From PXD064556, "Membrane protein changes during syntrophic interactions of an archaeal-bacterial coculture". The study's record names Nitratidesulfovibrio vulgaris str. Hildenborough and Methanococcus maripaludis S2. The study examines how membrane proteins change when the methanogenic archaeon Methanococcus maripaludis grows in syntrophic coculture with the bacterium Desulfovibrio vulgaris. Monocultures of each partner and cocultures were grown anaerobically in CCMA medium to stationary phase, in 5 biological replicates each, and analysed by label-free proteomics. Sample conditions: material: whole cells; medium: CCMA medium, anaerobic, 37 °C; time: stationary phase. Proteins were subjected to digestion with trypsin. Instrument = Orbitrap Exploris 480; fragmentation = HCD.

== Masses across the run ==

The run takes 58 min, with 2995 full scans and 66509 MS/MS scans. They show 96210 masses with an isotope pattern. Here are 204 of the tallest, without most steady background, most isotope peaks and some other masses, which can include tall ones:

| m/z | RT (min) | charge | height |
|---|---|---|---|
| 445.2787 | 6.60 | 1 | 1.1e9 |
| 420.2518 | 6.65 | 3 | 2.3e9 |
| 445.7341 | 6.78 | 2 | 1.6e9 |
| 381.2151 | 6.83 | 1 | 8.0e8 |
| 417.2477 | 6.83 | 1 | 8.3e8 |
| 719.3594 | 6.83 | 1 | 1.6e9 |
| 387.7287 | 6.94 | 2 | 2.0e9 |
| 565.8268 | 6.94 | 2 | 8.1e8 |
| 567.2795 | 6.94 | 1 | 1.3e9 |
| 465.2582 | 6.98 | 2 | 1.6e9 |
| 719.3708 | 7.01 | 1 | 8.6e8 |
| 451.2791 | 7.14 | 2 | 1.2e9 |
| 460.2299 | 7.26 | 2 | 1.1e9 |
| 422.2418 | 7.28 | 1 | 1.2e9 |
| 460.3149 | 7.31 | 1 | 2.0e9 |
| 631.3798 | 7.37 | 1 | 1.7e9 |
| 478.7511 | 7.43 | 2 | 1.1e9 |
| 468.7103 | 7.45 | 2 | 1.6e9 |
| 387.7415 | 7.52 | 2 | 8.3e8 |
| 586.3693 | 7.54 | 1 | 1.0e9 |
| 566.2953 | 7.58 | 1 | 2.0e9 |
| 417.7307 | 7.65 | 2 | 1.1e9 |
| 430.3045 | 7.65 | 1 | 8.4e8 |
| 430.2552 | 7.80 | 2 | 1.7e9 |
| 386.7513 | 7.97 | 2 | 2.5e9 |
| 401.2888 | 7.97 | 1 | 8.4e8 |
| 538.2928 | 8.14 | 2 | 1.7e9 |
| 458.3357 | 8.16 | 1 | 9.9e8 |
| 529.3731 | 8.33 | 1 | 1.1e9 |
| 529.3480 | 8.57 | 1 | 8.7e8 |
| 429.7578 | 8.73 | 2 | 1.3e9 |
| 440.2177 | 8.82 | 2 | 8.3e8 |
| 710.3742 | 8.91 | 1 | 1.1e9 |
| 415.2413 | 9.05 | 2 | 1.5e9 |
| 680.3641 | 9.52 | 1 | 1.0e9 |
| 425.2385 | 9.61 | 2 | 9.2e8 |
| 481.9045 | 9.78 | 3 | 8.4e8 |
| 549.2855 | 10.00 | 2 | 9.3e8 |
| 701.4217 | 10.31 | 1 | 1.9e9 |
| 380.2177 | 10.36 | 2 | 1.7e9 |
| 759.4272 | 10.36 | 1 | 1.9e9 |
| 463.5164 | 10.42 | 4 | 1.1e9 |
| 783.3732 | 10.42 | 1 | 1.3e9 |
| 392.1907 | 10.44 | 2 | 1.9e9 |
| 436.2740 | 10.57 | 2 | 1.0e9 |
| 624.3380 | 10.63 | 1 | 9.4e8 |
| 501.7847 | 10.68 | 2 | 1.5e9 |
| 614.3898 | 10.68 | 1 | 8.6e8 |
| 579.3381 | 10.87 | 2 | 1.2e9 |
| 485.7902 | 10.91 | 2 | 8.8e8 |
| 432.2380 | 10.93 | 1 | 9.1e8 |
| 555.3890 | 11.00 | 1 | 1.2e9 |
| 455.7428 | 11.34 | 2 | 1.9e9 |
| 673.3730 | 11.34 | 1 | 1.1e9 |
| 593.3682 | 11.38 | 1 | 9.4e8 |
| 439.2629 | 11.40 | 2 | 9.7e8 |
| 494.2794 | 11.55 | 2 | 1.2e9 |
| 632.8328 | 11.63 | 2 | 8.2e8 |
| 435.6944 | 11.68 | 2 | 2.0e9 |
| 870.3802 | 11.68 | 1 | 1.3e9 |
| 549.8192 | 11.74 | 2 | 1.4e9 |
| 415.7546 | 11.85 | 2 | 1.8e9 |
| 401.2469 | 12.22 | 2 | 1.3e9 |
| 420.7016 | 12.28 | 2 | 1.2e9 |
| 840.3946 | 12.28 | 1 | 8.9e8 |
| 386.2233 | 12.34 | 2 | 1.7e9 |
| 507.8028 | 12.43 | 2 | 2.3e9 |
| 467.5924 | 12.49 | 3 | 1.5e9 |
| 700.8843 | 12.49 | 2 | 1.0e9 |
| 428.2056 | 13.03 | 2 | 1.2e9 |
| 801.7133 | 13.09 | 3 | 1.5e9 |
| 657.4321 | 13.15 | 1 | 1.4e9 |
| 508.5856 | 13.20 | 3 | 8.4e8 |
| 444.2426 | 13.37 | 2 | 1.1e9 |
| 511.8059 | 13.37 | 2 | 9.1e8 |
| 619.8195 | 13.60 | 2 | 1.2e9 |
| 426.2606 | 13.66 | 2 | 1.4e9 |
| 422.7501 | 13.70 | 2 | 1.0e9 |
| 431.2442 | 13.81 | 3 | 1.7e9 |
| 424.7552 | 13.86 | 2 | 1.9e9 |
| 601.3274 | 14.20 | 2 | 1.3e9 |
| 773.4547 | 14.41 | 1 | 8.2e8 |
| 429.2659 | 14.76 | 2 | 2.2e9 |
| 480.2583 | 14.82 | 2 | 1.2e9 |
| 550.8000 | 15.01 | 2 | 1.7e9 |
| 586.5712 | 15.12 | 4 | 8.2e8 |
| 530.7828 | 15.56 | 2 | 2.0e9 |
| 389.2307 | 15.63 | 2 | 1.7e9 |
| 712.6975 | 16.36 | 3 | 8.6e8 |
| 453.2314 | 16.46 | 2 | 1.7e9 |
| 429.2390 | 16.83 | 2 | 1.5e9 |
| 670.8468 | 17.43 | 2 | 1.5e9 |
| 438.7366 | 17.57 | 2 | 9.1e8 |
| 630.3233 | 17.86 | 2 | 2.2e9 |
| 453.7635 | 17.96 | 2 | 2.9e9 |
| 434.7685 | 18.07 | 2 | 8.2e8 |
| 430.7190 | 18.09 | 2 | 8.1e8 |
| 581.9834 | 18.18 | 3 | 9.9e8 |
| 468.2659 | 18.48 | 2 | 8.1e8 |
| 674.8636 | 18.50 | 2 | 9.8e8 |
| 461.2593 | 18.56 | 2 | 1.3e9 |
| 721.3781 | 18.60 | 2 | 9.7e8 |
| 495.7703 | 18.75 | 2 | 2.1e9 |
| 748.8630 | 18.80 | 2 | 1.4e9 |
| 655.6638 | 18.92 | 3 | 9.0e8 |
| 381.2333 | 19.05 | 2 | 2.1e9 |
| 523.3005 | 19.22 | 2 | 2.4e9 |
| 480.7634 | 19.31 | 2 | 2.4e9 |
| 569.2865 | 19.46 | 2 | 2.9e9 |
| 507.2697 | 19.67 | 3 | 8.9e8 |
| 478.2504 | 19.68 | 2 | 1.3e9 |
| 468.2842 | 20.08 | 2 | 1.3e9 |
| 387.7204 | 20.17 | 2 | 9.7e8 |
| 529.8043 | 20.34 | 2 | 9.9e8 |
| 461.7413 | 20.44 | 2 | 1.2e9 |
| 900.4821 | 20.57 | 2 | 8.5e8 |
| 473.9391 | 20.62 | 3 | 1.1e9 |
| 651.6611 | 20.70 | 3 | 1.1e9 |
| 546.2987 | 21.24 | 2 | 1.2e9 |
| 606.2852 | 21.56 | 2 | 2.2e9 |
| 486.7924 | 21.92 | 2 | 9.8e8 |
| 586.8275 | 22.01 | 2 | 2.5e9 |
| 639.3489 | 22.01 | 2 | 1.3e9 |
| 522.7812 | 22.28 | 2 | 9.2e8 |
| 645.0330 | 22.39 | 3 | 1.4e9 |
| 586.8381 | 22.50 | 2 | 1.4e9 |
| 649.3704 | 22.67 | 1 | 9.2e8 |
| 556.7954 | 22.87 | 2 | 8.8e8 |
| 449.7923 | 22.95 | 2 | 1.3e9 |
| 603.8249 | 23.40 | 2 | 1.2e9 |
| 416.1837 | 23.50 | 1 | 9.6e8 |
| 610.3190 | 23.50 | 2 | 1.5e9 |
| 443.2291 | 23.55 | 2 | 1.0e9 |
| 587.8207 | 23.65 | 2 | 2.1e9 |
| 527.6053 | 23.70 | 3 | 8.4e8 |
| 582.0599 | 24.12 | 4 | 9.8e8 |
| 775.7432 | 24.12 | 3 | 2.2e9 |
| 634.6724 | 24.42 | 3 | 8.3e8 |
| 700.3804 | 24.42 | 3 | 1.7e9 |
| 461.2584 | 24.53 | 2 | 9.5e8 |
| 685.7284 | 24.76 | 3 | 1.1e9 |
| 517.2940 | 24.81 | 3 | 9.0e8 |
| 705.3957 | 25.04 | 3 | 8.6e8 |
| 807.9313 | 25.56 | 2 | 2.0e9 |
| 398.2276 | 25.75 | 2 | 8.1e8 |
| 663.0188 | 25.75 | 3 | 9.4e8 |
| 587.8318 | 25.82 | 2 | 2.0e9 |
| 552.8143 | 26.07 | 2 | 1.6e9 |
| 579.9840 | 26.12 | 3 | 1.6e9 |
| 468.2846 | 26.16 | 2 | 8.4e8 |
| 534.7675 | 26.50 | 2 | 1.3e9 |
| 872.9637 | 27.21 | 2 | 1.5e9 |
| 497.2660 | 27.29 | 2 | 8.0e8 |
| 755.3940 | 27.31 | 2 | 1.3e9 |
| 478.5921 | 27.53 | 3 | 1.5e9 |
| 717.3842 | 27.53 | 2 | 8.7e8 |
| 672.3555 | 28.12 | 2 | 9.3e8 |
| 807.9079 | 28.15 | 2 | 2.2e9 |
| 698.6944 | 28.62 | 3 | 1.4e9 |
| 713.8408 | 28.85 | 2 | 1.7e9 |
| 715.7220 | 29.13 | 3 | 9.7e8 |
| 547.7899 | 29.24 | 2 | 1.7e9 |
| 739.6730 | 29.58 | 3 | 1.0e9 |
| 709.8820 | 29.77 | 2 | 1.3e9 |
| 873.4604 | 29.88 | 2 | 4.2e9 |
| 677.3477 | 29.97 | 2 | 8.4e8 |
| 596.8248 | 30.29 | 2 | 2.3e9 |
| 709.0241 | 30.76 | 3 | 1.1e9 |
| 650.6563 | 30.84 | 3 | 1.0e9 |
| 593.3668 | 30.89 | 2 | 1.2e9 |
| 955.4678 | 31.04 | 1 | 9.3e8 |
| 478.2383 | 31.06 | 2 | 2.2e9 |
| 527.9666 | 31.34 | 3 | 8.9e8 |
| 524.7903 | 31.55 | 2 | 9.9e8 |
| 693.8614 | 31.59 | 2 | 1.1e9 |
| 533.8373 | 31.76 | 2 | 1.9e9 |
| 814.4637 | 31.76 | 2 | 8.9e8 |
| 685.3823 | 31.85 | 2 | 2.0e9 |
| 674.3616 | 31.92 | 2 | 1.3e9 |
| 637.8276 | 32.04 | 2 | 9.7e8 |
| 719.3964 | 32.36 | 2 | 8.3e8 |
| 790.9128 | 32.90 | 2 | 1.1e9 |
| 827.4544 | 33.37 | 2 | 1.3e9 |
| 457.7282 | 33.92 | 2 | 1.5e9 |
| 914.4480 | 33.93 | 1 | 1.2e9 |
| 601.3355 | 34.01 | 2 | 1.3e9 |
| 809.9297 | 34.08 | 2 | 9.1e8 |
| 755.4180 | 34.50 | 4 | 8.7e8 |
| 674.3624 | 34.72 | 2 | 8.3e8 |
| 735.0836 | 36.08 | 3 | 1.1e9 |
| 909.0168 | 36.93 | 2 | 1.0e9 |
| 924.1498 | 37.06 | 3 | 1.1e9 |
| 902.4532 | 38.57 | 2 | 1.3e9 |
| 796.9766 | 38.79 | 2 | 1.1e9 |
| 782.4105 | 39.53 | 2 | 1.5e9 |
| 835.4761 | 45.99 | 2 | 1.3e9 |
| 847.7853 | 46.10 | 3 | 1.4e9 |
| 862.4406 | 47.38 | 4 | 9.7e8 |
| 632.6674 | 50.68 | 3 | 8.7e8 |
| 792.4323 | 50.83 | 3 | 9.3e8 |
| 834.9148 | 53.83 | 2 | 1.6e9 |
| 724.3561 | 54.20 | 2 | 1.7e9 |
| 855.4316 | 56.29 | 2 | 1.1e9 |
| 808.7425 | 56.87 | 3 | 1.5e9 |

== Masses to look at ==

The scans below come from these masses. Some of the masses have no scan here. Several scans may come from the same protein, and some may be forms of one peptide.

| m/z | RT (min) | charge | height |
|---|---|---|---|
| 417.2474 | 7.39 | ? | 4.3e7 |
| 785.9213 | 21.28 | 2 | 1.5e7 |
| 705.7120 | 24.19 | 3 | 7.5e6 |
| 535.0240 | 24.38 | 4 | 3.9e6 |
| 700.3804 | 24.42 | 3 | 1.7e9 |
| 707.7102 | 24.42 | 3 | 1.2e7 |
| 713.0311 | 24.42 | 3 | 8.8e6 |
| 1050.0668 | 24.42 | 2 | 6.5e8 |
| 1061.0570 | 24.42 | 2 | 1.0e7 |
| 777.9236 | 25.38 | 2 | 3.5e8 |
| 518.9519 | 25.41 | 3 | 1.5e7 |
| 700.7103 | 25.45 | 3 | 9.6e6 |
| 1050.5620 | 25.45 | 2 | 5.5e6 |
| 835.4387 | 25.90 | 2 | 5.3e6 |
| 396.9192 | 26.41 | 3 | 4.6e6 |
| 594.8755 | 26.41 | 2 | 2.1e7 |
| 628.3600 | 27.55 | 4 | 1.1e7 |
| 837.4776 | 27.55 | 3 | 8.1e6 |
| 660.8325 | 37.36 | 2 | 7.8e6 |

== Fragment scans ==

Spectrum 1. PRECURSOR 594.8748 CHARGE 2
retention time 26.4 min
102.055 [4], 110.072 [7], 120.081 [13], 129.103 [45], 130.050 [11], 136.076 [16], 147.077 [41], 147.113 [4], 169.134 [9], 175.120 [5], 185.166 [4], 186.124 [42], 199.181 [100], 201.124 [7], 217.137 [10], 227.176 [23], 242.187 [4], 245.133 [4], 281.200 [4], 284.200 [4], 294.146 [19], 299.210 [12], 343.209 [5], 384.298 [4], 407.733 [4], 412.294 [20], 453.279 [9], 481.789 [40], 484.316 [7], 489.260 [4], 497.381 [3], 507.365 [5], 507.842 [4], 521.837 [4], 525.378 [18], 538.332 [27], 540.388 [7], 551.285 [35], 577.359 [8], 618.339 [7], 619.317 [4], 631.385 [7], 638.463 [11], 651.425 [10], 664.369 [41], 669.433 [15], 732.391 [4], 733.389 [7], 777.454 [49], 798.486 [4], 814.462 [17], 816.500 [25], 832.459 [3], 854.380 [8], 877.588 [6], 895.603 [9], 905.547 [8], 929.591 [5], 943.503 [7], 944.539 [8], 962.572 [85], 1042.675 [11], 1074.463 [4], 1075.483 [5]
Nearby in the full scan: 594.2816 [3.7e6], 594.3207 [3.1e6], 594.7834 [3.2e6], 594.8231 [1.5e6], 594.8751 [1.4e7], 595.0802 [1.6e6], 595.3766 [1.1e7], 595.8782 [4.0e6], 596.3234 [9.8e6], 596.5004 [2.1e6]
Annotation:
102.06: E immonium
120.08: F immonium
130.05: y1-NH3
147.08: y1
186.12: internal GK
199.18: a2
227.18: b2
242.19: internal KI
284.20: b3
294.15: y2
299.21: internal IGK
384.30: a4
412.29: b4
453.28: y7^2
481.79: y8^2
484.32: internal IIKE
497.38: a5
507.37: b5-H2O
521.84: b9^2
525.38: b5
538.33: y9^2
551.29: y4
638.46: b6
664.37: y5
777.45: y6
877.59: b8-H2O
895.60: b8
905.55: y7
962.57: y8
1042.68: b9
Assignment: LIGKIIKEFQ
Posterior probability: 0.99

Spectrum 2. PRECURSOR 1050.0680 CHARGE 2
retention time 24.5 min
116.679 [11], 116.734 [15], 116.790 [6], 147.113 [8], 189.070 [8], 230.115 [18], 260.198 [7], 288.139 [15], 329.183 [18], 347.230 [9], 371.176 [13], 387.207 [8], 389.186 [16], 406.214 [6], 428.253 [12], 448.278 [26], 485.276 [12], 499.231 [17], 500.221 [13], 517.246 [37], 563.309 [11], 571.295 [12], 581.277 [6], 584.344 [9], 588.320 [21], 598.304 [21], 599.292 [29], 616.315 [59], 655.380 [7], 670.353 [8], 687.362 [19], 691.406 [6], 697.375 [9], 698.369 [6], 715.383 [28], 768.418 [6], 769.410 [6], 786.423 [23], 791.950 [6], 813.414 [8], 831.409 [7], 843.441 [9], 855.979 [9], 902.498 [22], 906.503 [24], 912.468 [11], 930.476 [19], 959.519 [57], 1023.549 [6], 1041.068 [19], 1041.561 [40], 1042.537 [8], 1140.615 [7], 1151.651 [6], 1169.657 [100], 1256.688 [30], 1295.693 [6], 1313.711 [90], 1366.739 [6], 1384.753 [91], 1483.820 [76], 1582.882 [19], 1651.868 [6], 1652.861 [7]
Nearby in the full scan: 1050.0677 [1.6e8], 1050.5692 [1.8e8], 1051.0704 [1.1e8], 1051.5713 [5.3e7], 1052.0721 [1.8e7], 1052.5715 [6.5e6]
Annotation:
147.11: y1
189.07: b2
230.12: internal TQ
260.20: y2
288.14: b3
329.18: internal VTQ
347.23: y3
371.18: b4-H2O
389.19: b4
428.25: internal VTQV
448.28: y4
499.23: b5-H2O
500.22: b5-NH3
517.25: b5
563.31: y5
588.32: a6
598.30: b6-H2O
599.29: b6-NH3
616.32: b6
691.41: y6
697.38: b7-H2O
715.38: b7
768.42: b8-H2O
786.42: b8
791.95: y16^2
843.44: b9
855.98: y17^2
902.50: y8
906.50: y18^2
912.47: b10-H2O
930.48: b10
959.52: y9
1041.07: prec-H2O^2
1041.56: prec-NH3^2
1140.62: b12
1151.65: y11-H2O
1169.66: y11
1256.69: y12
1295.69: y13-H2O
1313.71: y13
1366.74: y14-H2O
1384.75: y14
1483.82: y15
1582.88: y16
1651.87: b17
1652.86: b17+i
Assignment: MGVTQVVAGSPIGPNKDTSIK
Posterior probability: 0.99

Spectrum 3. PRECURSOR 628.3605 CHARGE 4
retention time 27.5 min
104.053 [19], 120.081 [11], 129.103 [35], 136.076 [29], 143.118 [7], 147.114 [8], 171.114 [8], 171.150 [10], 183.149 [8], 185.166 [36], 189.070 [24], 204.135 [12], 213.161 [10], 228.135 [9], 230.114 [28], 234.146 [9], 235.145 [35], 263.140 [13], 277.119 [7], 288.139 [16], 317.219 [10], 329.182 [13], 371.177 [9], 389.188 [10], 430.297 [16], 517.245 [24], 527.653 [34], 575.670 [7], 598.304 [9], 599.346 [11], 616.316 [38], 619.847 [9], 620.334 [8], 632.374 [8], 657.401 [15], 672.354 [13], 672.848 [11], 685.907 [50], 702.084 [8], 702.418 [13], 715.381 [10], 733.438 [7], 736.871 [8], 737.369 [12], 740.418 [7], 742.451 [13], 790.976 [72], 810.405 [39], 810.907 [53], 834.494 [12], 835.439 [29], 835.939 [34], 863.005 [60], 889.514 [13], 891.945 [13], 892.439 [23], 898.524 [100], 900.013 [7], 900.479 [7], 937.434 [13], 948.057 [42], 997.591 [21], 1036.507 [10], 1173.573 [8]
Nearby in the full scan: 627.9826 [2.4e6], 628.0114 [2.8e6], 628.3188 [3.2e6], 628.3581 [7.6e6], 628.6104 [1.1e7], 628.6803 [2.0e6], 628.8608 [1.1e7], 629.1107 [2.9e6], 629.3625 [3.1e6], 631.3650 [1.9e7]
Relative to scan 2, this peptide measures about 411.29 Da heavier. Shared peaks include scan 2's b2, b3, b4, b5, b6, b7 and y1. Shifted by that mass, divided by the ion's charge: that scan's y16^2 to 997.59 (y20^2 here).
Annotation:
104.05: M immonium
129.10: y1-H2O
143.12: internal VA-CO
147.11: y1
171.11: internal VA
189.07: b2
204.14: y2
228.14: internal QV
230.11: internal TQ
288.14: b3
317.22: y3
329.18: internal VTQ
371.18: b4-H2O
389.19: b4
517.25: b5
527.65: y15^3
575.67: y17^3
598.30: b6-H2O
599.35: y18^3
616.32: b6
632.37: y19^3
657.40: y12^2
685.91: y13^2
715.38: b7
733.44: y14-H2O^2
742.45: y14^2
790.98: y15^2
834.49: y16^2
863.01: y17^2
889.51: y18-H2O^2
898.52: y18^2
948.06: y19^2
997.59: y20^2
Assignment: MGVTQVVAGSPIGPNKDTSIKLIGK
Posterior probability: 0.99

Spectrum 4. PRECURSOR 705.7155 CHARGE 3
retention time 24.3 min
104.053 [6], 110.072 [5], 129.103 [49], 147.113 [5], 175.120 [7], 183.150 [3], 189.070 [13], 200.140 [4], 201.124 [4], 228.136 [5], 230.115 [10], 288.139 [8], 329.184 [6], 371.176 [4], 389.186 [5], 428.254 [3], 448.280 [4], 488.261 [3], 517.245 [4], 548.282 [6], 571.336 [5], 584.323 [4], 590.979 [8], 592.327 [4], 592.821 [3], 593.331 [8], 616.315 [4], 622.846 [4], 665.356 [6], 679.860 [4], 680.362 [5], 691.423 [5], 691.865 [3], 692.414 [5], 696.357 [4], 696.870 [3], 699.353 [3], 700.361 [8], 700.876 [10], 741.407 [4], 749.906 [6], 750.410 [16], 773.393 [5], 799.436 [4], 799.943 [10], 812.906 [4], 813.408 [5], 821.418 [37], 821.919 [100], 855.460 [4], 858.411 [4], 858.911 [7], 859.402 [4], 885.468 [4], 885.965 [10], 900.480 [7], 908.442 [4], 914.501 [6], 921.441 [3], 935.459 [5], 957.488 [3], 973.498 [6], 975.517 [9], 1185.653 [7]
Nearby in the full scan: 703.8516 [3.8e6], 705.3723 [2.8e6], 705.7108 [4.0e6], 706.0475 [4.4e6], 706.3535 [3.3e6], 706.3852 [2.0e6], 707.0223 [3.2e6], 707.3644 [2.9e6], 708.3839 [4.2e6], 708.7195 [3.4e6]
Against scan 2, this peptide measures about 16.00 Da heavier. Shared peaks include scan 2's b2, b3, b4, b5, b6, y1 and y4. Shifted by that mass, divided by the ion's charge: that scan's y9 to 975.52, y11 to 1185.65, y16^2 to 799.94, y18^2 to 914.50.
Annotation:
104.05: M immonium
129.10: y1-H2O
147.11: y1
189.07: b2
228.14: internal VAG
288.14: b3
329.18: internal VTQ
371.18: b4-H2O
389.19: b4
428.25: internal VTQV
448.28: y4
488.26: y9^2
517.25: b5
584.32: y11-H2O^2
593.33: y11^2
616.32: b6
665.36: y13^2
691.87: y14-H2O^2
700.88: y14^2
741.41: y15-H2O^2
750.41: y15^2
799.94: y16^2
855.46: y17-NH3^2
900.48: y8-H2O
914.50: y18^2
975.52: y9
1185.65: y11
Assignment: MGVTQVVAGSPIGP[+15.9949]NKDTSIK
Posterior probability: 0.70

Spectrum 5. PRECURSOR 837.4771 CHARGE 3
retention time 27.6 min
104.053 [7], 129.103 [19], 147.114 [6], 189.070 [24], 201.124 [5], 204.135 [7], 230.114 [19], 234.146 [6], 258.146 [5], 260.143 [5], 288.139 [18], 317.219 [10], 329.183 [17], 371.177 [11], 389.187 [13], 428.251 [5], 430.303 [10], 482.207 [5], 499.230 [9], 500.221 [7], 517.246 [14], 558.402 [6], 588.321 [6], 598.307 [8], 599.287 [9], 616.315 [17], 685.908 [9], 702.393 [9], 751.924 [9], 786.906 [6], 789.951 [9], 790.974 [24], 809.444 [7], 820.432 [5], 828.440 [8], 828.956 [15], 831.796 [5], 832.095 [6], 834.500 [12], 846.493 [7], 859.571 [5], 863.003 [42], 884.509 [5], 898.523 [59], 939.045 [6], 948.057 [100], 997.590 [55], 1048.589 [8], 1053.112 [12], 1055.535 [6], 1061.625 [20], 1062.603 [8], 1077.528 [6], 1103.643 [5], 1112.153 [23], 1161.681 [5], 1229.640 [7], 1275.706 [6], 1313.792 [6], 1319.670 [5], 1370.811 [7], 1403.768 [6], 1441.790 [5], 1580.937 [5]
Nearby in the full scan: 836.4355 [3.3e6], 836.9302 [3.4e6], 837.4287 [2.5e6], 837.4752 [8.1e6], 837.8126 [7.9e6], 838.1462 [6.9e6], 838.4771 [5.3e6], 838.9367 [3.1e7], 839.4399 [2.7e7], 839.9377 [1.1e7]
The same neutral mass as scan 3, in a different charge state and at about the same time. The peaks in common include that scan's y3, y13^2, y15^2, y16^2, y17^2, y18^2, y19^2 and y20^2.
Annotation:
104.05: M immonium
129.10: y1-H2O
147.11: y1
189.07: b2
201.12: internal VT
204.14: y2
230.11: internal TQ
258.15: internal GVT
260.14: a3
288.14: b3
317.22: y3
371.18: b4-H2O
389.19: b4
428.25: internal VTQV
430.30: y4
500.22: b5-NH3
517.25: b5
558.40: y5
588.32: a6
598.31: b6-H2O
599.29: b6-NH3
616.32: b6
685.91: y13^2
790.97: y15^2
831.80: prec-NH3^3
834.50: y16^2
859.57: y8
863.00: y17^2
898.52: y18^2
939.05: y19-H2O^2
948.06: y19^2
997.59: y20^2
1053.11: y21-NH3^2
1061.63: y21^2
1112.15: y22^2
1161.68: y23^2
1313.79: y12
1370.81: y13
1580.94: y15
Assignment: MGVTQVVAGSPIGPNKDTSIKLIGK
Posterior probability: 0.99
Another precursor seems to contribute: ATVGANLSFRPDVLSK, 2+, precursor 837.97. Ions: y2 234.15, b4 329.18, y9 1048.59, b12 1229.64, y11 1275.71, y13 1403.77, b14 1441.79

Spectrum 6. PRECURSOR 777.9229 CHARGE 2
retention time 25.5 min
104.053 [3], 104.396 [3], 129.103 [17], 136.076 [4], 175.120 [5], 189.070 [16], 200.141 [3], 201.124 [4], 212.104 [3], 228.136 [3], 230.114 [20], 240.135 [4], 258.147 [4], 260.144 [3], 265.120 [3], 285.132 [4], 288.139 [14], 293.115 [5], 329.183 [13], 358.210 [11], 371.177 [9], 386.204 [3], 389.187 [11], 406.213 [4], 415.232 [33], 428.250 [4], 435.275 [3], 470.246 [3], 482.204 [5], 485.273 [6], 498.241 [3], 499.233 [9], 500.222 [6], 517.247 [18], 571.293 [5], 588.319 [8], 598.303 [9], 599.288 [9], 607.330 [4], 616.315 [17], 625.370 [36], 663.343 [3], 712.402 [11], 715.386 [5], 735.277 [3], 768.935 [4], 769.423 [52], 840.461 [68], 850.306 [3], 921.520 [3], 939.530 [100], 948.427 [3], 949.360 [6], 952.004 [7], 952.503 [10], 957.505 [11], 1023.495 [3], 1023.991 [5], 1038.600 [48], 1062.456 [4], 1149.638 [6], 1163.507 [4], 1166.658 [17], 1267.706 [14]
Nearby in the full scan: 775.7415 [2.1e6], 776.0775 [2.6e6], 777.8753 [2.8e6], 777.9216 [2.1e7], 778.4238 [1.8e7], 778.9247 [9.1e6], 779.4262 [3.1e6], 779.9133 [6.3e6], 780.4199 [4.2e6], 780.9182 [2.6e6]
Compared with scan 2, the neutral mass is about 544.29 Da lighter. Shared peaks include scan 2's b2, b3, b4, b5, b6 and b7. Shifted by that mass: that scan's y8 to 358.21 (y3 here), y9 to 415.23 (y4 here), y11 to 625.37 (y6 here), y12 to 712.40 (y7 here), y13 to 769.42 (y8 here).
Annotation:
104.05: M immonium
129.10: y1-H2O
189.07: b2
200.14: internal QV-CO
201.12: internal VT
212.10: internal PN
228.14: internal QV
230.11: internal TQ
240.14: internal GVT-H2O
258.15: internal GVT
260.14: a3
288.14: b3
329.18: internal VTQ
358.21: y3
371.18: b4-H2O
386.20: internal GVTQ
389.19: b4
415.23: y4
428.25: internal VTQV
499.23: b5-H2O
500.22: b5-NH3
517.25: b5
588.32: a6
598.30: b6-H2O
599.29: b6-NH3
616.32: b6
625.37: y6
712.40: y7
715.39: b7
769.42: y8
840.46: y9
921.52: y10-H2O
939.53: y10
1038.60: y11
1149.64: y12-NH3
1166.66: y12
1267.71: y13
Assignment: MGVTQVVAGSPIGPNK
Posterior probability: 0.99

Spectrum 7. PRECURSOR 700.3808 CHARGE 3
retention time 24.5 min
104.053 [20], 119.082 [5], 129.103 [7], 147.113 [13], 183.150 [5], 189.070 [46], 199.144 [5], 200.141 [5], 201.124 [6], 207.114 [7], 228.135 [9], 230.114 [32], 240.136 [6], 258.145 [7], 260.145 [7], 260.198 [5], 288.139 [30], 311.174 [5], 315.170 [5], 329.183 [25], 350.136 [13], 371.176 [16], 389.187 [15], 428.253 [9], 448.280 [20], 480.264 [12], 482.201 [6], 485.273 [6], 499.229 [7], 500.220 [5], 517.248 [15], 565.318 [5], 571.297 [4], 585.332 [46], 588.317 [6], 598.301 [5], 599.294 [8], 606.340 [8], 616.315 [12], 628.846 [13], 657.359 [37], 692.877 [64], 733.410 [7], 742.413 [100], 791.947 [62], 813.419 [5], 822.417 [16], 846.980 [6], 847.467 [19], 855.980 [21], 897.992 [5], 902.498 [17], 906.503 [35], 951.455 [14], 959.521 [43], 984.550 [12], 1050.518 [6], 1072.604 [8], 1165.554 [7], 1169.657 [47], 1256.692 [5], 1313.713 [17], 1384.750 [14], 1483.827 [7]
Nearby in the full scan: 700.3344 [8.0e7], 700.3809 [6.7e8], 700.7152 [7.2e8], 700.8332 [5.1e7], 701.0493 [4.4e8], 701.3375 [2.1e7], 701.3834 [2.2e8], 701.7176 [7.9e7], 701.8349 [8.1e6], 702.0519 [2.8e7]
The same neutral mass as scan 2, in a different charge state and at about the same time. The peaks in common include scan 2's y11, y12, y13, y14, y15, y16^2, y17^2 and y18^2.
Annotation:
104.05: M immonium
129.10: y1-H2O
147.11: y1
189.07: b2
199.14: internal VV
200.14: internal QV-CO
201.12: internal VT
228.14: internal QV
230.11: internal TQ
240.14: internal GVT-H2O
258.15: internal GVT
260.15: a3
260.20: y2
288.14: b3
311.17: internal VTQ-H2O
315.17: internal VAGS
329.18: internal VTQ
371.18: b4-H2O
389.19: b4
428.25: internal VTQV
448.28: y4
480.26: y9^2
500.22: b5-NH3
517.25: b5
585.33: y11^2
588.32: a6
598.30: b6-H2O
599.29: b6-NH3
616.32: b6
628.85: y12^2
657.36: y13^2
692.88: y14^2
733.41: y15-H2O^2
742.41: y15^2
791.95: y16^2
846.98: y17-H2O^2
847.47: y17-NH3^2
855.98: y17^2
897.99: y18-NH3^2
902.50: y8
906.50: y18^2
959.52: y9
984.55: y20^2
1072.60: y10
1169.66: y11
1256.69: y12
1313.71: y13
1384.75: y14
1483.83: y15
Assignment: MGVTQVVAGSPIGPNKDTSIK
Posterior probability: 0.99
Another precursor seems to contribute: AYDVESEGGVAFR, 2+, precursor 700.33. Ions: b3 350.14, y6 606.34, y8 822.42, y9 951.46, y11 1165.55

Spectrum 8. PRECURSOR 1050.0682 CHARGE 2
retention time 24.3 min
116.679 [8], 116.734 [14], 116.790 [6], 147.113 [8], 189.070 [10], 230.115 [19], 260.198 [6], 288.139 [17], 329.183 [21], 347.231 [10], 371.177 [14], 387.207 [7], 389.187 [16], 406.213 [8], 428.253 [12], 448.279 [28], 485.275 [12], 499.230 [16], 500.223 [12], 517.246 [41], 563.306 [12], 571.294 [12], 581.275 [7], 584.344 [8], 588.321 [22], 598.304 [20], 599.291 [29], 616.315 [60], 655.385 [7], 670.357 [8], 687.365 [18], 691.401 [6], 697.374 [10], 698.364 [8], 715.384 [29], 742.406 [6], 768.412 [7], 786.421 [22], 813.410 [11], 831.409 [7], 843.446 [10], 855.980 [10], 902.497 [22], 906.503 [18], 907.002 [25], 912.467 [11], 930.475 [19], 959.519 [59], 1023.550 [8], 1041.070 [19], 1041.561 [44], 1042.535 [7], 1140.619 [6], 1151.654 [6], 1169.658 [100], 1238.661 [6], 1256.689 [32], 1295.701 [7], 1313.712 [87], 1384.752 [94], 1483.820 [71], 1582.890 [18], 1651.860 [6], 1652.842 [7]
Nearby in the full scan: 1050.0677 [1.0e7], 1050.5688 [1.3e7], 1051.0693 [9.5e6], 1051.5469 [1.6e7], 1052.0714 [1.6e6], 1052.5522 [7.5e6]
The same precursor as scan 2 and at about the same time. Shared peaks include scan 2's y11, y12, y13, y14, y15, y16, y17^2 and y18^2.
Annotation:
147.11: y1
189.07: b2
230.12: internal TQ
260.20: y2
288.14: b3
329.18: internal VTQ
347.23: y3
371.18: b4-H2O
389.19: b4
428.25: internal VTQV
448.28: y4
500.22: b5-NH3
517.25: b5
563.31: y5
588.32: a6
598.30: b6-H2O
599.29: b6-NH3
616.32: b6
691.40: y6
697.37: b7-H2O
698.36: b7-NH3
715.38: b7
742.41: y15^2
768.41: b8-H2O
786.42: b8
843.45: b9
855.98: y17^2
902.50: y8
906.50: y18^2
907.00: y18^2+i
912.47: b10-H2O
930.48: b10
959.52: y9
1041.07: prec-H2O^2
1041.56: prec-NH3^2
1140.62: b12
1151.65: y11-H2O
1169.66: y11
1256.69: y12
1295.70: y13-H2O
1313.71: y13
1384.75: y14
1483.82: y15
1582.89: y16
1651.86: b17
Assignment: MGVTQVVAGSPIGPNKDTSIK
Posterior probability: 0.99

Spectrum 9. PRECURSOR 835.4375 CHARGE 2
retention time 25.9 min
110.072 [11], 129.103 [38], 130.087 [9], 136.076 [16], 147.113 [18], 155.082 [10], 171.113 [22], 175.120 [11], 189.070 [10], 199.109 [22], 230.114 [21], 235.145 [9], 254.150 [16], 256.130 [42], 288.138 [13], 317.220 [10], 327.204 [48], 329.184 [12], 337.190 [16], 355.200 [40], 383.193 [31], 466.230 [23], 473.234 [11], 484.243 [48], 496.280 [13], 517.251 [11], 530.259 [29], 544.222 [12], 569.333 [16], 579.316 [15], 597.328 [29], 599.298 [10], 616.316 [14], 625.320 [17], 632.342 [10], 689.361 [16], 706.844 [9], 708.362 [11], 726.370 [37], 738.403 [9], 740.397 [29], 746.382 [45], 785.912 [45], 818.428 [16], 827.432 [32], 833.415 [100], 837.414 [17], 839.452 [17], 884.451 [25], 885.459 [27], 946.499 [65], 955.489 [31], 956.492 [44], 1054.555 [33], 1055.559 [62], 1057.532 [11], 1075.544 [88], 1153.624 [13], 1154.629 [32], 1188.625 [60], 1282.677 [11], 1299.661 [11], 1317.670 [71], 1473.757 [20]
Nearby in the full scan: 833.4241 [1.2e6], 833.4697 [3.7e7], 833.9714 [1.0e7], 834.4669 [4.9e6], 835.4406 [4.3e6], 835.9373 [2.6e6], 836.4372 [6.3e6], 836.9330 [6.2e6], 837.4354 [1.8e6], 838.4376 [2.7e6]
Relative to scan 6, this peptide measures about 115.03 Da heavier. Shared peaks include that scan's b2, b3, b5 and b6. Shifted by that mass: that scan's y3 to 473.23 (y4 here), y4 to 530.26 (y5 here), y6 to 740.40 (y7 here), y7 to 827.43 (y8 here), y8 to 884.45 (y9 here).
Annotation:
189.07: b2
288.14: b3
473.23: y4
517.25: b5
530.26: y5
616.32: b6
632.34: y13-H2O^2
740.40: y7
827.43: y8
884.45: y9
885.46: y9+i
955.49: y10
1054.56: y11
1153.62: y12
Assignment: MGVTQVVAGSPIGPNKD
Posterior probability: 0.99

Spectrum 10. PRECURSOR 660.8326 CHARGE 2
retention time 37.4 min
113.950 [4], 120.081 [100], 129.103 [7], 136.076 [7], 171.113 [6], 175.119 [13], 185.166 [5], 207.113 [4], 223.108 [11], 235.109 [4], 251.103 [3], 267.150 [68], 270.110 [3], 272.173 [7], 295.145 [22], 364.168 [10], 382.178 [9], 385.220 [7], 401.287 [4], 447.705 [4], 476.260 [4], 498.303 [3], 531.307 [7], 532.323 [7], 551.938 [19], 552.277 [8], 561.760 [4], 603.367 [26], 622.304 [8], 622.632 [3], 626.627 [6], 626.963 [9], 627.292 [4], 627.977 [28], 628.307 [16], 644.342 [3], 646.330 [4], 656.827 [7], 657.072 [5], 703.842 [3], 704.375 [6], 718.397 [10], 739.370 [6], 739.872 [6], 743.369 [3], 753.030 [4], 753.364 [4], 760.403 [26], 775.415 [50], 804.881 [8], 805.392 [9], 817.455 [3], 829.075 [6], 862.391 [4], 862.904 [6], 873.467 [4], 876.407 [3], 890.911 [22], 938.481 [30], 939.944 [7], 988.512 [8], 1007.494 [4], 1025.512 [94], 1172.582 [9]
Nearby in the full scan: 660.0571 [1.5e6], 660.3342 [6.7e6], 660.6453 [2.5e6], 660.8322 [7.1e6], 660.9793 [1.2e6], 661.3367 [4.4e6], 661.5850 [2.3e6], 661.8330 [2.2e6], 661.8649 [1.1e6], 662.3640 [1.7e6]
Annotation: none
Assignment: no peptide assigned

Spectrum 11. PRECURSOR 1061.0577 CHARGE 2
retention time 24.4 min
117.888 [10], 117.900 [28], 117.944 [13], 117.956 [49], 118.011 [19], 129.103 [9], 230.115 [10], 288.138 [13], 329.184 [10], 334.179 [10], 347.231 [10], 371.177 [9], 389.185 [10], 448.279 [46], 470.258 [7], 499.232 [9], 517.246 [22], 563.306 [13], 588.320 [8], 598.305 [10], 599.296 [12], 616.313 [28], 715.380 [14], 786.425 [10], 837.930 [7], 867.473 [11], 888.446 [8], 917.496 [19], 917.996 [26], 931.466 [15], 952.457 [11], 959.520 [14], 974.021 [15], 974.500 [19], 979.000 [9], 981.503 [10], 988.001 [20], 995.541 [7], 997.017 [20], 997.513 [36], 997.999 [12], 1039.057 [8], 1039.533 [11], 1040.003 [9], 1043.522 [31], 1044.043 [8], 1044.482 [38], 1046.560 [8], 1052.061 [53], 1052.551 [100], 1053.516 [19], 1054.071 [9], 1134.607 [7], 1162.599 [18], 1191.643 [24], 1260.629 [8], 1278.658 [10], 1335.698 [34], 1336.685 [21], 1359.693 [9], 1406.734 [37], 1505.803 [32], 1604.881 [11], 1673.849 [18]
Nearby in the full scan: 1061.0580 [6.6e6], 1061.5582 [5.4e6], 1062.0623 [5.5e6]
Annotation: none
Assignment: unidentified

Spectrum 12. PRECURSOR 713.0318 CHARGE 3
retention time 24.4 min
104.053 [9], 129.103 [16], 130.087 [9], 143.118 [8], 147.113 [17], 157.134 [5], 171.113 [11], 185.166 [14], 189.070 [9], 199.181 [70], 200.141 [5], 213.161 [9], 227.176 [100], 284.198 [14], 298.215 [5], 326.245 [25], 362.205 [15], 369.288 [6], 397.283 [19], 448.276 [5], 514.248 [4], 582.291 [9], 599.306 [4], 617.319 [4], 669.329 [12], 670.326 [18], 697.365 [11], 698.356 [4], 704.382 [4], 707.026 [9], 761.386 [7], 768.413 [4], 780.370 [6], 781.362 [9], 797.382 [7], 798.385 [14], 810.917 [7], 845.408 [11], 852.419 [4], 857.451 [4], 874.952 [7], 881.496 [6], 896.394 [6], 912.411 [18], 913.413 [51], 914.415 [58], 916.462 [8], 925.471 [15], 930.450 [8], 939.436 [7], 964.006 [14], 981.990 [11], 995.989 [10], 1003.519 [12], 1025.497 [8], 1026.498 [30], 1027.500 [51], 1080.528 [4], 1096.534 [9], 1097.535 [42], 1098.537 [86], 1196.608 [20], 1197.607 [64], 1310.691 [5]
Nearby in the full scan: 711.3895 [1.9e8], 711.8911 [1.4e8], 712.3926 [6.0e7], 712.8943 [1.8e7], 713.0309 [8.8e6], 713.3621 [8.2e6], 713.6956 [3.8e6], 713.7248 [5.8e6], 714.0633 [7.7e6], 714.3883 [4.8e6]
Compared with scan 8, the neutral mass is about 37.95 Da heavier. Shared peaks include scan 8's b2, y1 and y4. Shifted by that mass, divided by the ion's charge: scan 8's y15^2 to 761.39, y17^2 to 874.95, y18^2 to 925.47.
Annotation:
104.05: M immonium
129.10: y1-H2O
130.09: y1-NH3
147.11: y1
189.07: b2
448.28: y4
617.32: y18^3
697.37: b7-H2O
698.36: b7-NH3
707.03: prec-H2O^3
761.39: y15^2
768.41: b8-H2O
810.92: y16^2
845.41: b17^2
874.95: y17^2
916.46: y18-H2O^2
925.47: y18^2
930.45: b19-H2O^2
939.44: b19^2
995.99: b20^2
1003.52: y20^2
Assignment: MGVTQVVAGSPIGPNKDTSIK, carrying a calcium ion in place of two protons (+37.947 Da) at an undetermined site
Posterior probability: 0.90

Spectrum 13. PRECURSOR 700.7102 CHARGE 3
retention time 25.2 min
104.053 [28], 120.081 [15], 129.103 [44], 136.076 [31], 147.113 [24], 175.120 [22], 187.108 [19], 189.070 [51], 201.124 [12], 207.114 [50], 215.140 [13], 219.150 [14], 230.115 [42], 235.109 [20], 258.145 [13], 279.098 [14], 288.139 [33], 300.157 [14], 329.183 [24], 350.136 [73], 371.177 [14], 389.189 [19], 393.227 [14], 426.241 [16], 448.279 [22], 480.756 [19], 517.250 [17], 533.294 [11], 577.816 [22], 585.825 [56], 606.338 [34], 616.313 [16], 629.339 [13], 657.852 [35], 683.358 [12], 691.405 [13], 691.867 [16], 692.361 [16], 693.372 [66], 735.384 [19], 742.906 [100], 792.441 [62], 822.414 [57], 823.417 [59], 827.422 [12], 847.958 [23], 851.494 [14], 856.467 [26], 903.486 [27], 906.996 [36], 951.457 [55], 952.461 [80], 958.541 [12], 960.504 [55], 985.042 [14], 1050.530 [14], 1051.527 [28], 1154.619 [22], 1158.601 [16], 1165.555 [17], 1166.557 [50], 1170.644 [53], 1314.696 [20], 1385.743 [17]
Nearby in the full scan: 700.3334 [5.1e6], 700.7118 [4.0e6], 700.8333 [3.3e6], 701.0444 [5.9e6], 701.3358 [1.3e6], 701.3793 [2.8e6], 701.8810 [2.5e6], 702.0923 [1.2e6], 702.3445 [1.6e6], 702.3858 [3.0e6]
Compared with scan 8, this peptide measures about 0.99 Da heavier. Shared peaks include that scan's b2, b3, b4, b5, b6, y1, y4 and y6. Moved by the same mass: that scan's y8 to 903.49, y9 to 960.50, y11 to 1170.64, y13 to 1314.70, y14 to 1385.74.
Annotation:
104.05: M immonium
129.10: y1-H2O
147.11: y1
189.07: b2
201.12: internal VT
230.12: internal TQ
258.15: internal GVT
288.14: b3
329.18: internal VTQ
371.18: b4-H2O
389.19: b4
448.28: y4
480.76: y9^2
517.25: b5
585.83: y11^2
616.31: b6
629.34: y12^2
657.85: y13^2
691.41: y6
693.37: y14^2
742.91: y15^2
792.44: y16^2
847.96: y17-NH3^2
856.47: y17^2
903.49: y8
907.00: y18^2
960.50: y9
985.04: y20^2
1170.64: y11
1314.70: y13
1385.74: y14
Assignment: MGVTQVVAGSPIGPN[+0.9840]KDTSIK
Posterior probability: 0.98

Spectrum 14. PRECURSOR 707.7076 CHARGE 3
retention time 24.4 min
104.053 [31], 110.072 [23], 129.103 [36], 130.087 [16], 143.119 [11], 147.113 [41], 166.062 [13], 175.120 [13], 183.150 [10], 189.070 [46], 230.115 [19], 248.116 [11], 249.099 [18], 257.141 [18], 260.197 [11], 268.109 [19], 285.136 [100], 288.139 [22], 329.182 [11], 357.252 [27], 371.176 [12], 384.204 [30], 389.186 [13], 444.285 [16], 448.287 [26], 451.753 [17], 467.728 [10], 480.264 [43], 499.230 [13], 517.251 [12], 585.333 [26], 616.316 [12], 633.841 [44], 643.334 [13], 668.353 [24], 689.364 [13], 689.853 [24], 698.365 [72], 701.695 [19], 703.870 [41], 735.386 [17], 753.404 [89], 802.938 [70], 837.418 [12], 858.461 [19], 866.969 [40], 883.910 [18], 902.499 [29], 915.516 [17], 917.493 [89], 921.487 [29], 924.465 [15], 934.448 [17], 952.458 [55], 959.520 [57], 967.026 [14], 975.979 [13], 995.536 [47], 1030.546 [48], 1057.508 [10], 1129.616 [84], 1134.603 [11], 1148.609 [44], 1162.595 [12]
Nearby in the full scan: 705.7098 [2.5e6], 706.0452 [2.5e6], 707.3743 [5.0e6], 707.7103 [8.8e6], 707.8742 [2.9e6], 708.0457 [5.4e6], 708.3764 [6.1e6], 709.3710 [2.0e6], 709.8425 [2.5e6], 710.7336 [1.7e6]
Annotation: none
Assignment: no peptide assigned

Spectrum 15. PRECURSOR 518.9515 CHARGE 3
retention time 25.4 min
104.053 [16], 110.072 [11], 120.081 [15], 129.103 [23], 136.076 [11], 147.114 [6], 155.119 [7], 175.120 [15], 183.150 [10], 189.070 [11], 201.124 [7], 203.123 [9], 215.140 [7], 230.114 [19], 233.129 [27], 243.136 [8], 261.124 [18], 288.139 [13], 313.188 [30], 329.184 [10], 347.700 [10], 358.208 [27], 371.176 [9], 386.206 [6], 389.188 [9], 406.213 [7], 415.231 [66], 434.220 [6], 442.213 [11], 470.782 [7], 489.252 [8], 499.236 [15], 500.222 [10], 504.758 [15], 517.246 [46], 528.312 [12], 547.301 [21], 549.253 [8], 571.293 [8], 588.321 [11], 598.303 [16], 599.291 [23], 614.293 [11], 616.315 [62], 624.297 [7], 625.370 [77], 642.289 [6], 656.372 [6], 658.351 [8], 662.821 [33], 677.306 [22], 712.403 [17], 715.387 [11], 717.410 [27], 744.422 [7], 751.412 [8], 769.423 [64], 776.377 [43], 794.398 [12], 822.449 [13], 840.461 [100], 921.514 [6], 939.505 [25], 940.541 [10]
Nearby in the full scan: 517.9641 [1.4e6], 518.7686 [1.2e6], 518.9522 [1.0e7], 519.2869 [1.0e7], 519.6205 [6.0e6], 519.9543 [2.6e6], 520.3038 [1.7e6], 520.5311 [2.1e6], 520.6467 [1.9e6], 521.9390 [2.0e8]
Same neutral mass as scan 6, in a different charge state and at about the same time. Recurring here: scan 6's b6, b7, y3, y4, y6, y7, y8 and y9.
Annotation:
104.05: M immonium
129.10: y1-H2O
147.11: y1
189.07: b2
201.12: internal VT
230.11: internal TQ
288.14: b3
313.19: y6^2
329.18: internal VTQ
347.70: y7-H2O^2
358.21: y3
371.18: b4-H2O
386.21: internal GVTQ
389.19: b4
415.23: y4
489.25: a5
499.24: b5-H2O
500.22: b5-NH3
517.25: b5
528.31: y5
588.32: a6
598.30: b6-H2O
599.29: b6-NH3
616.32: b6
625.37: y6
712.40: y7
715.39: b7
751.41: y8-H2O
769.42: y8
822.45: y9-H2O
840.46: y9
921.51: y10-H2O
Assignment: MGVTQVVAGSPIGPNK
Posterior probability: 0.99

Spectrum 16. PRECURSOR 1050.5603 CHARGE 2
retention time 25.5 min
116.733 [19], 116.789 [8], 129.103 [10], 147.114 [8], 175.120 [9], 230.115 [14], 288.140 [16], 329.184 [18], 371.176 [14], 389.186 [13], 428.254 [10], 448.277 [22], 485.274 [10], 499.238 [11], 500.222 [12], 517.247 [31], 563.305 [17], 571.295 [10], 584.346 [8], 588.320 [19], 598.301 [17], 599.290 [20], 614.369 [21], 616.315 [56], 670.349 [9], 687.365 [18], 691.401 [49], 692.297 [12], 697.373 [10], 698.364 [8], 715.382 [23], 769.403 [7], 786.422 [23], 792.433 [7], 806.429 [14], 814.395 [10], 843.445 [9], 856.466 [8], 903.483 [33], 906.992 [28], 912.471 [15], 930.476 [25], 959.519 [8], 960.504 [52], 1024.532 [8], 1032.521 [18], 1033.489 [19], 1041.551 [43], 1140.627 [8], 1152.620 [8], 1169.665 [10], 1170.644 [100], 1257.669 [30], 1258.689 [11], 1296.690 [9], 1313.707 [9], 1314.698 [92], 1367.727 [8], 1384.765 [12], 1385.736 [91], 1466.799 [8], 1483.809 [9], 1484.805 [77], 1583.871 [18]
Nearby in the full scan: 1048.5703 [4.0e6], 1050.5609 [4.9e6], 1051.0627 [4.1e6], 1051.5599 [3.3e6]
Same neutral mass as scan 13, at another charge and at about the same time. Recurring here: scan 13's y8, y9, y11, y13, y14, y16^2, y17^2 and y18^2.
Annotation:
129.10: y1-H2O
147.11: y1
230.12: internal TQ
288.14: b3
329.18: internal VTQ
371.18: b4-H2O
389.19: b4
428.25: internal VTQV
448.28: y4
499.24: b5-H2O
500.22: b5-NH3
517.25: b5
563.31: y5
588.32: a6
598.30: b6-H2O
599.29: b6-NH3
616.32: b6
691.40: y6
697.37: b7-H2O
698.36: b7-NH3
715.38: b7
769.40: b16^2
786.42: b8
792.43: y16^2
806.43: y7
843.45: b9
856.47: y17^2
903.48: y8
906.99: y18^2
912.47: b10-H2O
930.48: b10
960.50: y9
1041.55: prec-H2O^2
1140.63: b12
1152.62: y11-H2O
1170.64: y11
1257.67: y12
1296.69: y13-H2O
1314.70: y13
1367.73: y14-H2O
1385.74: y14
1466.80: y15-H2O
1484.81: y15
1583.87: y16
Assignment: MGVTQVVAGSPIGPN[+0.9840]KDTSIK
Posterior probability: 0.99

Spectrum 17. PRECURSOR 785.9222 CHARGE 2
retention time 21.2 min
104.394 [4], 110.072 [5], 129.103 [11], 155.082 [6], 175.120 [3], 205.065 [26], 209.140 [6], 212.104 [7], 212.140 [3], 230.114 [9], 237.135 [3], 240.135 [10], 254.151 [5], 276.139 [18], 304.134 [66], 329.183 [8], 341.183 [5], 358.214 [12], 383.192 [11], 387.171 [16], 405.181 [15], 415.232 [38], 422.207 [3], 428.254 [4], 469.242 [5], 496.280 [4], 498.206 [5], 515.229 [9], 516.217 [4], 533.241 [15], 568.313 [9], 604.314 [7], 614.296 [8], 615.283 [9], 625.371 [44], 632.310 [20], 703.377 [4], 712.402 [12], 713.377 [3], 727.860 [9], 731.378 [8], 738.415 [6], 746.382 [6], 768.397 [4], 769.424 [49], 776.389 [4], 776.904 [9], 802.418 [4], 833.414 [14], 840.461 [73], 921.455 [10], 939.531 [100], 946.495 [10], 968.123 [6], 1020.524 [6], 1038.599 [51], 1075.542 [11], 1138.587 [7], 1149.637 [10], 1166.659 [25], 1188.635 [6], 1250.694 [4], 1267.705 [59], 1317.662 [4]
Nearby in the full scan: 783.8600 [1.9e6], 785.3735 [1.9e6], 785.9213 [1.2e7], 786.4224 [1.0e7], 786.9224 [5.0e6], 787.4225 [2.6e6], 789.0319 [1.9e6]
Relative to scan 15, the neutral mass is about 16.00 Da heavier. Recurring here: that scan's y3, y4, y6, y7, y8 and y9. Moved by the same mass: that scan's b2 to 205.07, b3 to 304.13, b4 to 405.18, b5 to 533.24, b6 to 632.31.
Annotation:
129.10: y1-H2O
155.08: internal GP
205.07: b2
212.10: internal PN
230.11: internal TQ
240.14: b3-CH4SO
276.14: a3
304.13: b3
329.18: internal VTQ
341.18: y3-NH3
358.21: y3
387.17: b4-H2O
405.18: b4
415.23: y4
428.25: internal VTQV
469.24: b5-CH4SO
515.23: b5-H2O
516.22: b5-NH3
533.24: b5
568.31: b6-CH4SO
604.31: a6
614.30: b6-H2O
615.28: b6-NH3
625.37: y6
632.31: b6
712.40: y7
731.38: b7
738.42: b8-CH4SO
769.42: y8
802.42: b8
840.46: y9
939.53: y10
1038.60: y11
1138.59: b12-H2O
1149.64: y12-NH3
1166.66: y12
1267.71: y13
Assignment: M[+15.9949]GVTQVVAGSPIGPNK
Posterior probability: 0.99

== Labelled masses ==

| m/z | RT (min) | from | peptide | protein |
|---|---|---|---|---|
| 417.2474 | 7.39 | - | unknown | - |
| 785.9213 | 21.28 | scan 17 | M[+15.9949]GVTQVVAGSPIGPNK | mer |
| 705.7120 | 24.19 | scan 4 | MGVTQVVAGSPIGP[+15.9949]NKDTSIK (uncertain) | mer, if the peptide is right |
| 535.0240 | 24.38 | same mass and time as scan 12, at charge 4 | MGVTQVVAGSPIGPNKDTSIK with a calcium ion in place of two protons (+37.947 Da) (unlocalised) | mer |
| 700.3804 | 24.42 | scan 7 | MGVTQVVAGSPIGPNKDTSIK | mer |
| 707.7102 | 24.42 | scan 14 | unknown | - |
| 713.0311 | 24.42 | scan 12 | MGVTQVVAGSPIGPNKDTSIK + a calcium ion in place of two protons (+37.947 Da) (site open) | mer |
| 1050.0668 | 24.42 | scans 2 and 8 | MGVTQVVAGSPIGPNKDTSIK | mer |
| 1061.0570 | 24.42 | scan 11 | unknown | - |
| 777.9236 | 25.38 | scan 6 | MGVTQVVAGSPIGPNK | mer |
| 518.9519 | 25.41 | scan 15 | MGVTQVVAGSPIGPNK | mer |
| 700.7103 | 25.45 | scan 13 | MGVTQVVAGSPIGPN[+0.9840]KDTSIK | mer |
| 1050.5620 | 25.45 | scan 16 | MGVTQVVAGSPIGPN[+0.9840]KDTSIK | mer |
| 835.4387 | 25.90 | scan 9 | MGVTQVVAGSPIGPNKD | mer |
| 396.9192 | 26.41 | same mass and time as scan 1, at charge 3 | LIGKIIKEFQ | mer |
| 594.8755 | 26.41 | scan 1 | LIGKIIKEFQ | mer |
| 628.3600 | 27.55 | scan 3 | MGVTQVVAGSPIGPNKDTSIKLIGK | mer |
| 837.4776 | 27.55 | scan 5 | MGVTQVVAGSPIGPNKDTSIKLIGK | mer |
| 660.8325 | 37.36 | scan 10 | unknown | - |

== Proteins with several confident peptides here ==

- Scans 1, 2, 3, 5, 6, 7, 8, 9, 12, 13, 15, 16 and 17: 5 peptides of 5,10-methylenetetrahydromethanopterin reductase (mer, Q6M159, Methanococcus maripaludis). These scans cover residues 290-320 of its 320 residues. Scan 4 may belong here too.